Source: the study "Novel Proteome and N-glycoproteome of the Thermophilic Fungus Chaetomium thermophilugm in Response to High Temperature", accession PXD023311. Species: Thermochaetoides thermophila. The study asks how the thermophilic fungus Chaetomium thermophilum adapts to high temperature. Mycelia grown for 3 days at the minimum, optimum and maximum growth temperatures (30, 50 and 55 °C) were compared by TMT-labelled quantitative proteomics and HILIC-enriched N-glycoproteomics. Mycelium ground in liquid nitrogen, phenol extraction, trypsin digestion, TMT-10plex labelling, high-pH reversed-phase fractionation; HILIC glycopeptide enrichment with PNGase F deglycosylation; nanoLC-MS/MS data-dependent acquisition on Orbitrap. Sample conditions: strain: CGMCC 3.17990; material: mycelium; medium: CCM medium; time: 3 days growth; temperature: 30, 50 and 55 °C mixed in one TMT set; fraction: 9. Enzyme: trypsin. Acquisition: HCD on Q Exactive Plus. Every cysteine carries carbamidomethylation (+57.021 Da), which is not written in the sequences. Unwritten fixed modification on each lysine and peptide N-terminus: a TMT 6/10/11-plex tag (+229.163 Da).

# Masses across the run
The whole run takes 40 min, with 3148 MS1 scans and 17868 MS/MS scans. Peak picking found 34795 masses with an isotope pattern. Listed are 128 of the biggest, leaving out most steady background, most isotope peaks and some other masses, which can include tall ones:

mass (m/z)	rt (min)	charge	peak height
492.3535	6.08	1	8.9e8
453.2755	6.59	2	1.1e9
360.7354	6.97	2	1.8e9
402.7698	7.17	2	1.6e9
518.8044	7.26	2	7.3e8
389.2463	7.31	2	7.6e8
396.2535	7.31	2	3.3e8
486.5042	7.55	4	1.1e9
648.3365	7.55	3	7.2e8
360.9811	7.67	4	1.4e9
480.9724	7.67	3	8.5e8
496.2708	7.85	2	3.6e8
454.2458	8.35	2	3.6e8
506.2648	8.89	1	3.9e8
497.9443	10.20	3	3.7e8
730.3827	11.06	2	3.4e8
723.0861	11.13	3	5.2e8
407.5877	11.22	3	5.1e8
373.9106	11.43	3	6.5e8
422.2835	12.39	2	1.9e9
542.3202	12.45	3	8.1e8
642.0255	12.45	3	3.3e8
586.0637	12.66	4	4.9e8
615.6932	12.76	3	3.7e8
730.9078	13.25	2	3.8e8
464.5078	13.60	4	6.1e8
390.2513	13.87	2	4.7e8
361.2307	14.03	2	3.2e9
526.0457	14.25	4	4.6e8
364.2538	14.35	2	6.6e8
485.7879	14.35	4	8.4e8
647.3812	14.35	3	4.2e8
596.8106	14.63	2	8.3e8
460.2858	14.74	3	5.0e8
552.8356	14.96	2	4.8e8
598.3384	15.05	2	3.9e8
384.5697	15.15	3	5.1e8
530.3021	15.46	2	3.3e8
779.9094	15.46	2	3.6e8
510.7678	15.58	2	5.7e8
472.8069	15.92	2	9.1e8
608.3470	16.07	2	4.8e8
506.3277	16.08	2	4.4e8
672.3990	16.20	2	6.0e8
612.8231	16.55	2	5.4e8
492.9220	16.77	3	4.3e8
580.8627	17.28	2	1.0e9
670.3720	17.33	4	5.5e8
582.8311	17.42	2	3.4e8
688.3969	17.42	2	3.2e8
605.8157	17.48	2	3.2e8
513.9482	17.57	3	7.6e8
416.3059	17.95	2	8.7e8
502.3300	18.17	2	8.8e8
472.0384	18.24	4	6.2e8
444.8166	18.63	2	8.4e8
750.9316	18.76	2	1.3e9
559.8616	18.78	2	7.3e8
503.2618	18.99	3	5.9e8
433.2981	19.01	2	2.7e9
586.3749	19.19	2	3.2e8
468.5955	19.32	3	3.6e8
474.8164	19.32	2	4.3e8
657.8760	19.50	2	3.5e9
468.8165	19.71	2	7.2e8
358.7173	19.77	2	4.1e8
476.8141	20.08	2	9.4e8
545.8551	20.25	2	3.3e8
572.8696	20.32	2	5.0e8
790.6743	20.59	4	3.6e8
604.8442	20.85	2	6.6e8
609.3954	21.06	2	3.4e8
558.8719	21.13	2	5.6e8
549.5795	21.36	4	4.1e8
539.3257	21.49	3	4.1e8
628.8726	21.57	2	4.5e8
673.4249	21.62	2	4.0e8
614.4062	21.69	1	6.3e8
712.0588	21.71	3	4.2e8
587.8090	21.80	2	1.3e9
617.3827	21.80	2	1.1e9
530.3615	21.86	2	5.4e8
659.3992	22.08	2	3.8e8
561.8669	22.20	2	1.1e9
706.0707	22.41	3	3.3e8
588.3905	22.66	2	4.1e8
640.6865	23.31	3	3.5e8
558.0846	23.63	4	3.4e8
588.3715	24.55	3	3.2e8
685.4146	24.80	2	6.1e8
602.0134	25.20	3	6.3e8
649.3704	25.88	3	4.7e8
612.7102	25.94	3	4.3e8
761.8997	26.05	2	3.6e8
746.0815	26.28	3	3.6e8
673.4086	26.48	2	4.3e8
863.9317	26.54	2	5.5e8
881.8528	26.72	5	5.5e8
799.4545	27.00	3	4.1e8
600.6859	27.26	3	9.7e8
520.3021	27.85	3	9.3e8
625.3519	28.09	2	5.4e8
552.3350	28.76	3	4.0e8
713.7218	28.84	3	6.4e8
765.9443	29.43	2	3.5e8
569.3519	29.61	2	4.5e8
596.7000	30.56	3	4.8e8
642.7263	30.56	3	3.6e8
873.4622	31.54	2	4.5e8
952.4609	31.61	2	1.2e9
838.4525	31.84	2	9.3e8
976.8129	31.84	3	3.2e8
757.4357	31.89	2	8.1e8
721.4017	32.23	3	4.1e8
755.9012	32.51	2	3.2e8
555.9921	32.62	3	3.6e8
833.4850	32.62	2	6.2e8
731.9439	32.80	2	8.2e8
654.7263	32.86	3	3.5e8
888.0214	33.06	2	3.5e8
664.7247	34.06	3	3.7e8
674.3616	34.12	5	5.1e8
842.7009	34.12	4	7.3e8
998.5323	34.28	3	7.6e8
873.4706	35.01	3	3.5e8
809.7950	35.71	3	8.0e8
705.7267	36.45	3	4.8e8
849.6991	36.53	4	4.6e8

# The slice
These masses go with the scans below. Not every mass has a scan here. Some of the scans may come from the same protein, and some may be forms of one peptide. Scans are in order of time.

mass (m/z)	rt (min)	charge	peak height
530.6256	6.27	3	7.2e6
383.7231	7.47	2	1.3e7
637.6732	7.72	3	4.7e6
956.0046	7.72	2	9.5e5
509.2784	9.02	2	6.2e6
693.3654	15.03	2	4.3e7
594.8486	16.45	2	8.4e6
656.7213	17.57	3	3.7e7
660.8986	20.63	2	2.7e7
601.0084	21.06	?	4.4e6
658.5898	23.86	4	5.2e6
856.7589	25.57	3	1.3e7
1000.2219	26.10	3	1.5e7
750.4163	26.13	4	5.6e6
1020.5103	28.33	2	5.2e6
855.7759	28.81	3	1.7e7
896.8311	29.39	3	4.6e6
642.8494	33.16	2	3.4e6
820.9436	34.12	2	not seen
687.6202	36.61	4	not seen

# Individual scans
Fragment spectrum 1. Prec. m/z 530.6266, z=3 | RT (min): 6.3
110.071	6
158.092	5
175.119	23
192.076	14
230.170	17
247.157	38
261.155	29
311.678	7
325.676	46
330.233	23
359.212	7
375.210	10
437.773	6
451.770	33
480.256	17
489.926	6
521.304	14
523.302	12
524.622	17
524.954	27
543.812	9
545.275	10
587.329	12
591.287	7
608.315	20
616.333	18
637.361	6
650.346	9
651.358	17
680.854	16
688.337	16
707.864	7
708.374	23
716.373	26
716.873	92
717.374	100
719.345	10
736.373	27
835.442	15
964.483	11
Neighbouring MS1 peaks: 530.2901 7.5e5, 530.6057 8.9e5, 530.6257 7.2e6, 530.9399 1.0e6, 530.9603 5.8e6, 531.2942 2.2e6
Call: EGEKPSSQNR
Conf.: 0.99
Also possible: none
Source protein: Nucleoporin NUP56 (NUP56, G0S8I1, Chaetomium thermophilum)
Ion assignments: b4++ 451.770, parent-NH3+++ 524.954, y1+ 175.119, b9++ 708.374, y9++ 616.333, b8++ 651.358, parent-H2O+++ 524.622, cleaved tag 230.170, y6+ 688.337, b7++ 587.329, y7++ 523.302, b3+ 545.275, b6++ 543.812, y5+ 591.287, b1+ 359.212, y1-NH3+ 158.092

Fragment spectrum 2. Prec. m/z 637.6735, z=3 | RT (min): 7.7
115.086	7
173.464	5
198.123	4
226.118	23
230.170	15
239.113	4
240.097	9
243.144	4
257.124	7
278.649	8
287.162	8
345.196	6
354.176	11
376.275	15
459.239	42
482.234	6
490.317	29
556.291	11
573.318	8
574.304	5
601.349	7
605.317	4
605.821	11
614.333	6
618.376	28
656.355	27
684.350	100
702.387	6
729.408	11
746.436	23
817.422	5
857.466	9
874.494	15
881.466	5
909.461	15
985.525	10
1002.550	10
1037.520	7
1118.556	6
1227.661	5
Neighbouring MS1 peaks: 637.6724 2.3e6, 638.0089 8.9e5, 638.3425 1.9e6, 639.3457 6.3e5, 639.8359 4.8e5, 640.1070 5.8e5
Call: DNPQPQQQQQNK
Conf.: 0.99
Also possible: none
Source protein: Chitin synthase (CTHT_0062640, G0SE66, Chaetomium thermophilum)
Ion assignments: b4+ 684.350, b2+ 459.239, y2+ 490.317, y3+ 618.376, a4+ 656.355, y4+ 746.436, int PQ 226.118, b6+ 909.461, y5+ 874.494, y1+ 376.275, cleaved tag 230.170, int QPQ 354.176, y4-NH3+ 729.408, b3+ 556.291, y8-NH3++ 605.821, y6-NH3+ 985.525, y6+ 1002.550, y5-NH3+ 857.466, y3-NH3+ 601.349, b7+ 1037.520, int QQ 257.124, int QPQQ 482.234, y8++ 614.333, b1+ 345.196, y8+ 1227.661, a6+ 881.466, int PQ-CO 198.123

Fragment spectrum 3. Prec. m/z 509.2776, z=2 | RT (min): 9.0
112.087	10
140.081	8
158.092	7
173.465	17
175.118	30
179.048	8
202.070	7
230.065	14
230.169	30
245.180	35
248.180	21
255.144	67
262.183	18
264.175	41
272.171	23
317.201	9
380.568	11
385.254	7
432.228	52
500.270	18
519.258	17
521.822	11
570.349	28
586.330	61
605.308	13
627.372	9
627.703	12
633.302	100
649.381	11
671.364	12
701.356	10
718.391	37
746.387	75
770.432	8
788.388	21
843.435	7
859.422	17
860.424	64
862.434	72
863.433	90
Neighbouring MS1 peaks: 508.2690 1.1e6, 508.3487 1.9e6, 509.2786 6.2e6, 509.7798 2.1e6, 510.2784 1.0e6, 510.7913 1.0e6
Call: SDSNLPR
Conf.: 0.99
Also possible: none
Source protein: Mannosyltransferase (CTHT_0053460, G0SDY6, Chaetomium thermophilum)
Ion assignments: b4+ 633.302, b5+ 746.387, y2-NH3+ 255.144, y5+ 586.330, b2+ 432.228, a5+ 718.391, cleaved tag 230.169, y1+ 175.118, y2+ 272.171, parent-H2O++ 500.270, b3+ 519.258, a4+ 605.308, imm. R-NH3 112.087, y6+ 701.356, b1+ 317.201, y1-NH3+ 158.092, b6+ 843.435, y3+ 385.254

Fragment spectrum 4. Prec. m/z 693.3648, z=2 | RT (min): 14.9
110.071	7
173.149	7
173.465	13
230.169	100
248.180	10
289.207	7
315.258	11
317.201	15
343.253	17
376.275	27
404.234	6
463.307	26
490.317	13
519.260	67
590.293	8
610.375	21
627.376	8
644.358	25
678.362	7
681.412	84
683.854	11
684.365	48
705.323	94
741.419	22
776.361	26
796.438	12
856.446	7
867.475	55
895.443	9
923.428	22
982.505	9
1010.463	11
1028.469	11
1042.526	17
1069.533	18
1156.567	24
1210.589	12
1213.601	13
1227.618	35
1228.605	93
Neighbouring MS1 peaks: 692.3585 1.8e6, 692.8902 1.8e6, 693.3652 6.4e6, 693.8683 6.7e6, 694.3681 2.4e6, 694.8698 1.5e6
Call: SSDADAFSK
Conf.: 0.99
Also possible: none
Source protein: Elongation factor G, mitochondrial (MEF1, G0SBX5, Chaetomium thermophilum)
Ion assignments: cleaved tag 230.169, b5+ 705.323, y4+ 681.412, b3+ 519.260, y6+ 867.475, parent-H2O++ 684.365, y1+ 376.275, b6+ 776.361, y2+ 463.307, b7+ 923.428, y3+ 610.375, y8+ 1069.533, b1+ 317.201, y5+ 796.438, b8+ 1010.463, y7+ 982.505, b4+ 590.293, a1+ 289.207, b2+ 404.234

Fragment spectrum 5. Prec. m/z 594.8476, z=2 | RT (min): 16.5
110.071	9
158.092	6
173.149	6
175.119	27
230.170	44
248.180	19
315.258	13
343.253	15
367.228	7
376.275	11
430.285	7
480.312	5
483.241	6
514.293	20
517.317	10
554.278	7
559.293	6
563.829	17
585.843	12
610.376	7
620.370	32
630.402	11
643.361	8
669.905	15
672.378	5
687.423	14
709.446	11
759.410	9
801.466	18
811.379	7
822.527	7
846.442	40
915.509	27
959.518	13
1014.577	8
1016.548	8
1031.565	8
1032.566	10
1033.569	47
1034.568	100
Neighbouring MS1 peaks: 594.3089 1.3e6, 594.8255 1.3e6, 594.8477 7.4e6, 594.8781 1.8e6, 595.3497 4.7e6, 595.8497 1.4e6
Call: LSSLGNNVR
Conf.: 0.99
Also possible: none
Source protein: Metallo-beta-lactamase domain-containing protein (CTHT_0013210, G0S1D5, Chaetomium thermophilum)
Ion assignments: cleaved tag 230.170, y8+ 846.442, y1+ 175.119, b7+ 915.509, b6+ 801.466, b1+ 343.253, b5+ 687.423, a1+ 315.258, parent-H2O++ 585.843, b4+ 630.402, b3+ 517.317, y7+ 759.410, b8+ 1014.577, b2+ 430.285, y1-NH3+ 158.092, y5+ 559.293, y6+ 672.378

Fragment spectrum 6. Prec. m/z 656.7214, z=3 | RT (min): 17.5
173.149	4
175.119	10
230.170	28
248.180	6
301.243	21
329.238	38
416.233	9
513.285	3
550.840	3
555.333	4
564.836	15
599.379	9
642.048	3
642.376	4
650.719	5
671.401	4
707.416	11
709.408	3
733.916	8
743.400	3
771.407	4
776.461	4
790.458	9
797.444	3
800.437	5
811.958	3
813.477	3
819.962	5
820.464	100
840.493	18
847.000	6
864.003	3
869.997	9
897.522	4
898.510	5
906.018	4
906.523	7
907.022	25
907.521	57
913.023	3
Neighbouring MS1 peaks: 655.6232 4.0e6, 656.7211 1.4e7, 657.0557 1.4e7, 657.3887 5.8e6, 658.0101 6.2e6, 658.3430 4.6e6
Call: VPESEKPSPGLLTR
Conf.: 0.99
Also possible: none
Source protein: Metallo-beta-lactamase domain-containing protein (CTHT_0013210, G0S1D5, Chaetomium thermophilum)
Ion assignments: y13++ 820.464, b1+ 329.238, cleaved tag 230.170, a1+ 301.243, y8+ 840.493, b6++ 564.836, y11++ 707.416, y1+ 175.119, y9++ 599.379, b11++ 790.458, b10++ 733.916, b12++ 847.000, parent-H2O+++ 650.719, int PESEK 800.437, b13++ 897.522, b3+ 555.333, b5+ 771.407, y13-NH3++ 811.958

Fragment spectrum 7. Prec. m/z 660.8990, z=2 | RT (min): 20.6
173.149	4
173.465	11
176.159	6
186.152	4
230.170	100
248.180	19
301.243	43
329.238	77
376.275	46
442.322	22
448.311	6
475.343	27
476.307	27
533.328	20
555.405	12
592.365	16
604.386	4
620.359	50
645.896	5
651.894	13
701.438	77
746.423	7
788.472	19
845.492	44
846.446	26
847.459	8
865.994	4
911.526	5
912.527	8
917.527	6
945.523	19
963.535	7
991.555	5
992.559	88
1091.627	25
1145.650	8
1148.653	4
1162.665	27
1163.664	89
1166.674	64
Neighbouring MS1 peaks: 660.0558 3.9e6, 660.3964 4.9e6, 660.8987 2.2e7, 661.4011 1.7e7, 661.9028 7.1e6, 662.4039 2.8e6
Call: VFGSPEVK
Conf.: 0.99
Also possible: none
Source protein: Chitin synthase (CTHT_0062640, G0SE66, Chaetomium thermophilum)
Ion assignments: cleaved tag 230.170, y7+ 992.559, b1+ 329.238, y4+ 701.438, b4+ 620.359, y1+ 376.275, y6+ 845.492, a1+ 301.243, b2+ 476.307, y2+ 475.343, b3+ 533.328, b7+ 945.523, y5+ 788.472, a4+ 592.365, parent-H2O++ 651.894, a7+ 917.527, a2+ 448.311, y3+ 604.386

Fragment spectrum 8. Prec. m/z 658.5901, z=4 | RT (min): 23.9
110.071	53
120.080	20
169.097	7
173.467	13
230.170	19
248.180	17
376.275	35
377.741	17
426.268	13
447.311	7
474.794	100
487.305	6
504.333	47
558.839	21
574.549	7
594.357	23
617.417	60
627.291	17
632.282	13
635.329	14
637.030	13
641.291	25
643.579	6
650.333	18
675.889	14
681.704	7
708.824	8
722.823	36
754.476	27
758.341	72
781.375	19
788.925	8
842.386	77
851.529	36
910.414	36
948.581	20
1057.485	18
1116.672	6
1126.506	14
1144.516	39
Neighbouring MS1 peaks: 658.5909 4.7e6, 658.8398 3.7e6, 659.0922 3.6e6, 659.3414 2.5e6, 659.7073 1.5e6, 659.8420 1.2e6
Call: GEFSMEFSHYAPAPPHLQK
Conf.: 0.99
Also possible: none
Source protein: Elongation factor G, mitochondrial (MEF1, G0SBX5, Chaetomium thermophilum)
Ion assignments: y6++ 474.794, b13++ 842.386, b11++ 758.341, y3+ 617.417, imm. H 110.071, y2+ 504.333, b8+ 1144.516, b10++ 722.823, b6+ 910.414, y5+ 851.529, y1+ 376.275, y4+ 754.476, b9++ 641.291, y9++ 594.357, y8++ 558.839, imm. F 120.080, y6+ 948.581, b5+ 781.375, cleaved tag 230.170, b4+ 650.333, b7+ 1057.485, y4++ 377.741, b8-H2O+ 1126.506, y10++ 675.889, b9-H2O++ 632.282, y5++ 426.268, int AP 169.097, y8+ 1116.672, y2-NH3+ 487.305

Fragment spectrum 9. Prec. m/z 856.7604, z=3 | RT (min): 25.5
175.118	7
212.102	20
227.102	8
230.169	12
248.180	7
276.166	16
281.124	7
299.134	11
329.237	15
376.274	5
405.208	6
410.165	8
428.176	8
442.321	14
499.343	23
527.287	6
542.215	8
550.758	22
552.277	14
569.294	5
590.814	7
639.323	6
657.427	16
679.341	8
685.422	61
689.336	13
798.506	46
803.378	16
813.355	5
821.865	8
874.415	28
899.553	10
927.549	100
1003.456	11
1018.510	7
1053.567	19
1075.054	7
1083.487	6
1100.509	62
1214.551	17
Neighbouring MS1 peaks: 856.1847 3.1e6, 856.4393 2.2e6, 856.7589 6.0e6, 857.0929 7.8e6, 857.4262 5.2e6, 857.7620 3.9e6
Call: VIGWIEPNSENPEANHFETR
Conf.: 0.99
Also possible: none
Source protein: Elongation factor G, mitochondrial (MEF1, G0SBX5, Chaetomium thermophilum)
Ion assignments: b6+ 927.549, y9+ 1100.509, b4+ 685.422, b5+ 798.506, y7+ 874.415, b3+ 499.343, y9++ 550.758, int PN 212.102, y10+ 1214.551, a4+ 657.427, y6+ 803.378, y2+ 276.166, b1+ 329.237, b2+ 442.321, y4+ 552.277, y5+ 689.336, cleaved tag 230.169, int PNS 299.134, y8+ 1003.456, a6+ 899.553, int EP 227.102, int EPNS 428.176, int PNS-H2O 281.124, y1+ 175.118, y9-NH3+ 1083.487, y3+ 405.208

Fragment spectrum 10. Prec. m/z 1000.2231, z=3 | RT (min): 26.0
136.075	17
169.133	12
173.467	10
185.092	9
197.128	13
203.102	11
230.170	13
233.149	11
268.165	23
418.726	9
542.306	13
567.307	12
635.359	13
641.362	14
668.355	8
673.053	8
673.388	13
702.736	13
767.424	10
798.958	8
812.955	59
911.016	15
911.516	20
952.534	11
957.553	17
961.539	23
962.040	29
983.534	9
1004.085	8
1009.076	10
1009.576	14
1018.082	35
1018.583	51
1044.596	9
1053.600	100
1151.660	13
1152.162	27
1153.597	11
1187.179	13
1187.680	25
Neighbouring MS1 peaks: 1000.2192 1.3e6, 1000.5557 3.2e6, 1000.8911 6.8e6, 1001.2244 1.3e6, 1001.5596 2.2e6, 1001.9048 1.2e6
Call: EAHTVSIADNKPVTLAPVAYETTI
Conf.: 0.99
Also possible: none
Source protein: 60S ribosomal protein l21-like protein (CTHT_0011760, G0S0Z3, Chaetomium thermophilum)
Ion assignments: b16++ 1053.600, b11++ 812.955, b15++ isotope 1018.583, b15++ 1018.082, b14++ isotope 962.040, b18++ isotope 1152.162, b19++ isotope 1187.680, int APV 268.165, b14++ 961.539, b13++ isotope 911.516, imm. Y 136.075, b13++ 911.016, b15-NH3++ 1009.576, b19++ 1187.179, cleaved tag 230.170, int PV 197.128, b18++ 1151.660, int PV-CO 169.133, b3+ 567.307, b9+ 1153.597, y2+ 233.149, b14-H2O++ 952.534, int TT 203.102, b5+ 767.424, b15-H2O++ 1009.076, int TT-H2O 185.092, b6-H2O++ 418.726, b16-H2O++ 1044.596, b4+ 668.355

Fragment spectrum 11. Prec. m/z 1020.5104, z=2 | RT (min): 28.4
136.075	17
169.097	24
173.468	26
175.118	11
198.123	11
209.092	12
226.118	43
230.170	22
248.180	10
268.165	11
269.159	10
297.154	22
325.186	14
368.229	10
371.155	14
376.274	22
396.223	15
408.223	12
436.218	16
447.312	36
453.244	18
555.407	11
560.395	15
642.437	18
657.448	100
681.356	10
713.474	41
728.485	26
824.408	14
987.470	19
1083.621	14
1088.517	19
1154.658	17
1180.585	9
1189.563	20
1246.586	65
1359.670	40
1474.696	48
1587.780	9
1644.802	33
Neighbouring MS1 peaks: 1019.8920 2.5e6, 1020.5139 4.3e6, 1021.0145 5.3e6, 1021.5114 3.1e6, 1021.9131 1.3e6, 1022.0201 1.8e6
Call: none found

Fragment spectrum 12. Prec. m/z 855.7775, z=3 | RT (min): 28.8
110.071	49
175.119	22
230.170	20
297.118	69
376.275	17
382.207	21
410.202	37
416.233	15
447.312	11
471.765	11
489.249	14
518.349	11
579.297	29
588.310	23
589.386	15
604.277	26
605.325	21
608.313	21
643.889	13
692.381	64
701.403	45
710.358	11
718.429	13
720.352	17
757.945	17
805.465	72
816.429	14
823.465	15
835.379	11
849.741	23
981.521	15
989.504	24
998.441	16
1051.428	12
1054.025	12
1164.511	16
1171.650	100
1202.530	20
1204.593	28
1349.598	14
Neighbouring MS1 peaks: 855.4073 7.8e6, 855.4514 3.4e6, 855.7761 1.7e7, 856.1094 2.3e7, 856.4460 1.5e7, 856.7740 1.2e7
Call: GSDDLVIKDIMCGDEAAAAR
Conf.: 0.90
Also possible: none
Source protein: Actin-related protein 2 (CTHT_0041870, G0SAD3, Chaetomium thermophilum)
Ion assignments: b9++ 701.403, b4+ 604.277, b14++ 989.504, y6+ 588.310, y1+ 175.119, cleaved tag 230.170, b10++ 757.945, y11+ 1164.511, y16++ 981.521, b11++ 823.465, b6+ 816.429, b3+ 489.249, b8++ 643.889, b15++ 1054.025, y10+ 1051.428
Probably co-isolated: ADYIIHTGDFGFYDDTSLER/3 at m/z 855.41, with b2+ 416.233, b3+ 579.297, y5+ 605.325, b4+ 692.381, y6+ 720.352, b5+ 805.465, y7+ 835.379, y8+ 998.441, y10+ 1202.530, y11+ 1349.598

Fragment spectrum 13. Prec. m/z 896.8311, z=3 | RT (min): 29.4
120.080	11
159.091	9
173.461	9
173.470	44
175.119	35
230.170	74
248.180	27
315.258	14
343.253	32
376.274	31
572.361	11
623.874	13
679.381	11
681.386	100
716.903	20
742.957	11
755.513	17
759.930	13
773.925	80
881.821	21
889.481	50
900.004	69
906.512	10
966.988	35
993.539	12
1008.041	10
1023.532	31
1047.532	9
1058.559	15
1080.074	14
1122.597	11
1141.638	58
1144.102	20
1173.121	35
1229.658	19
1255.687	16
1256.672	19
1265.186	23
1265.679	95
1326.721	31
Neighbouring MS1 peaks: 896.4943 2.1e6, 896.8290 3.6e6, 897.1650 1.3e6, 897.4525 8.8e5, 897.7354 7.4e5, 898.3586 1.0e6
Call: LTQTTDKDANPCEIIQLIR picked at isotope +1
Conf.: 0.99
Also possible: none
Source protein: Polycomb protein EED (EED, G0S8H7, Chaetomium thermophilum)
Ion assignments: b8++ 681.386, b10++ 773.925, cleaved tag 230.170, y13++ 900.004, y9+ 1141.638, b6+ 889.481, b13++ 966.988, y1+ 175.119, y18++ 1173.121, b1+ 343.253, y11+ 1326.721, b14++ 1023.532, b16++ 1144.102, b9++ 716.903, y6+ 755.513, y10+ 1255.687, y16++ 1058.559, a1+ 315.258, b15++ 1080.074, b7++ 623.874, y17++ 1122.597, b3+ 572.361, y15++ 1008.041

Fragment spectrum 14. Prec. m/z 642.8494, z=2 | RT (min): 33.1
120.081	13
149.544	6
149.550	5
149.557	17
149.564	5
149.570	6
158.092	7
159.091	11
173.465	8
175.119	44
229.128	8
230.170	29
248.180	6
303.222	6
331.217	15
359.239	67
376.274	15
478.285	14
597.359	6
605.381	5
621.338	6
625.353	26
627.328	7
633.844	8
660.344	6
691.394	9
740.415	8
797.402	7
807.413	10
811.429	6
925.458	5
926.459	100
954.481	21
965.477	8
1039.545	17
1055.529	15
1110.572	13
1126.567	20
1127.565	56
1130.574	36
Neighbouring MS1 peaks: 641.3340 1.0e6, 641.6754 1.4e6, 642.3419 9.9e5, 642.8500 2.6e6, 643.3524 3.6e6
Call: TFFWDLAR
Conf.: 0.99
Also possible: none
Source protein: Polycomb protein EED (EED, G0S8H7, Chaetomium thermophilum)
Ion assignments: b5+ 926.459, y3+ 359.239, y1+ 175.119, cleaved tag 230.170, b3+ 625.353, y7+ 954.481, b6+ 1039.545, b1+ 331.217, b2+ 478.285, imm. F 120.081, b7+ 1110.572, imm. W 159.091, y6+ 807.413, y2-NH3+ 229.128, parent-H2O++ 633.844, y1-NH3+ 158.092, a1+ 303.222, b4+ 811.429, y5+ 660.344, a3+ 597.359

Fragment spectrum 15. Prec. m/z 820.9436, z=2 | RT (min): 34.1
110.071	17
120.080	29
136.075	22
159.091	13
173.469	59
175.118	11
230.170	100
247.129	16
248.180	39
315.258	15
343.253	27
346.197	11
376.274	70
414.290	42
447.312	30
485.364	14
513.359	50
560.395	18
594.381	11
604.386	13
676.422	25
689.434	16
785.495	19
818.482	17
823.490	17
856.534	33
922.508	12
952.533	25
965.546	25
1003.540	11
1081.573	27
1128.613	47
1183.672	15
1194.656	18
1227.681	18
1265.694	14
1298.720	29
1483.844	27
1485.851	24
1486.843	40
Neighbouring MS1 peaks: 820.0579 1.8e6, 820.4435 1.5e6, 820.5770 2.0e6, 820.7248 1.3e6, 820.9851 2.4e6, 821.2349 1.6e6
Call: no reliable match

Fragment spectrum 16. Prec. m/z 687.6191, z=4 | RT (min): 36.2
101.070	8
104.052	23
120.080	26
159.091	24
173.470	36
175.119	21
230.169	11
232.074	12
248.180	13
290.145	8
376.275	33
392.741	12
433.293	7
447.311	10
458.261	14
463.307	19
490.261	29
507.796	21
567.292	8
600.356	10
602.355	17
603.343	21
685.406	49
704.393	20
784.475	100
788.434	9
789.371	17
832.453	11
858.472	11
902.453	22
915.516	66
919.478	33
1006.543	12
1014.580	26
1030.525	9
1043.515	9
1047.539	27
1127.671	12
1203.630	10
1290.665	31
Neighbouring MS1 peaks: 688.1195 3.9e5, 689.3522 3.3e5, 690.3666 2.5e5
Call: VLDGAVMVLCAVSGVQSQTITVDR
Conf.: 0.99
Also possible: none
Source protein: Elongation factor G, mitochondrial (MEF1, G0SBX5, Chaetomium thermophilum)
Ion assignments: b6+ 784.475, b7+ 915.516, b5+ 685.406, y8+ 919.478, y12+ 1290.665, y4+ 490.261, y9+ 1047.539, b8+ 1014.580, imm. M 104.052, y8-NH3+ 902.453, y1+ 175.119, y5+ 603.343, y6+ 704.393, int CA 232.074, b9+ 1127.671, cleaved tag 230.169, y7+ 832.453, y11+ 1203.630, y2+ 290.145, imm. Q 101.070

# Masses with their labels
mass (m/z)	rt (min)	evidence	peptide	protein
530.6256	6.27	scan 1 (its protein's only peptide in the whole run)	EGEKPSSQNR	NUP56 (rests on one peptide)
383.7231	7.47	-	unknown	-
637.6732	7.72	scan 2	DNPQPQQQQQNK	Chitin synthase (G0SE66)
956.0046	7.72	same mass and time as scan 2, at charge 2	DNPQPQQQQQNK	Chitin synthase (G0SE66)
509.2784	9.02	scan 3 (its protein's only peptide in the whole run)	SDSNLPR	Mannosyltransferase (G0SDY6) (rests on one peptide)
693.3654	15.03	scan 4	SSDADAFSK	MEF1
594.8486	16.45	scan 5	LSSLGNNVR	Metallo-beta-lactamase domain-containing protein (G0S1D5)
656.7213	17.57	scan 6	VPESEKPSPGLLTR	Metallo-beta-lactamase domain-containing protein (G0S1D5)
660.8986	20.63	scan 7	VFGSPEVK	Chitin synthase (G0SE66)
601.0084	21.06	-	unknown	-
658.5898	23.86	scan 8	GEFSMEFSHYAPAPPHLQK	MEF1
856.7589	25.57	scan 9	VIGWIEPNSENPEANHFETR	MEF1
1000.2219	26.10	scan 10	EAHTVSIADNKPVTLAPVAYETTI	60S ribosomal protein l21-like protein (G0S0Z3)
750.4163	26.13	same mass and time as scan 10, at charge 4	EAHTVSIADNKPVTLAPVAYETTI	60S ribosomal protein l21-like protein (G0S0Z3)
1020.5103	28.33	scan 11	unknown	-
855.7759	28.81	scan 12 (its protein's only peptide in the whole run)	GSDDLVIKDIMCGDEAAAAR	Actin-related protein 2 (G0SAD3) (rests on one peptide)
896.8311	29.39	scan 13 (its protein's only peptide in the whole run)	LTQTTDKDANPCEIIQLIR picked at isotope +1	EED (rests on one peptide)
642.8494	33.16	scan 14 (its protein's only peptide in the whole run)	TFFWDLAR	EED (rests on one peptide)
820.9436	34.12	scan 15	unknown	-
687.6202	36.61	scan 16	VLDGAVMVLCAVSGVQSQTITVDR	MEF1

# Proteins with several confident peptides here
- Scans 2 and 7: 2 peptides of Chitin synthase (CTHT_0062640, G0SE66, Chaetomium thermophilum). These scans cover residues 129-140 and 783-790 of its 890 residues.
- Scans 4, 8, 9 and 16: 4 peptides of Elongation factor G, mitochondrial (MEF1, G0SBX5, Chaetomium thermophilum). These scans cover residues 692-715, 1009-1017, 1101-1120 and 1258-1276 of its 1292 residues.
- Scans 5 and 6: 2 peptides of Metallo-beta-lactamase domain-containing protein (CTHT_0013210, G0S1D5, Chaetomium thermophilum). These scans cover residues 68-76 and 192-205 of its 287 residues.
- Scans 13 and 14: 2 peptides of Polycomb protein EED (EED, G0S8H7, Chaetomium thermophilum). These scans cover residues 70-88 and 352-359 of its 565 residues.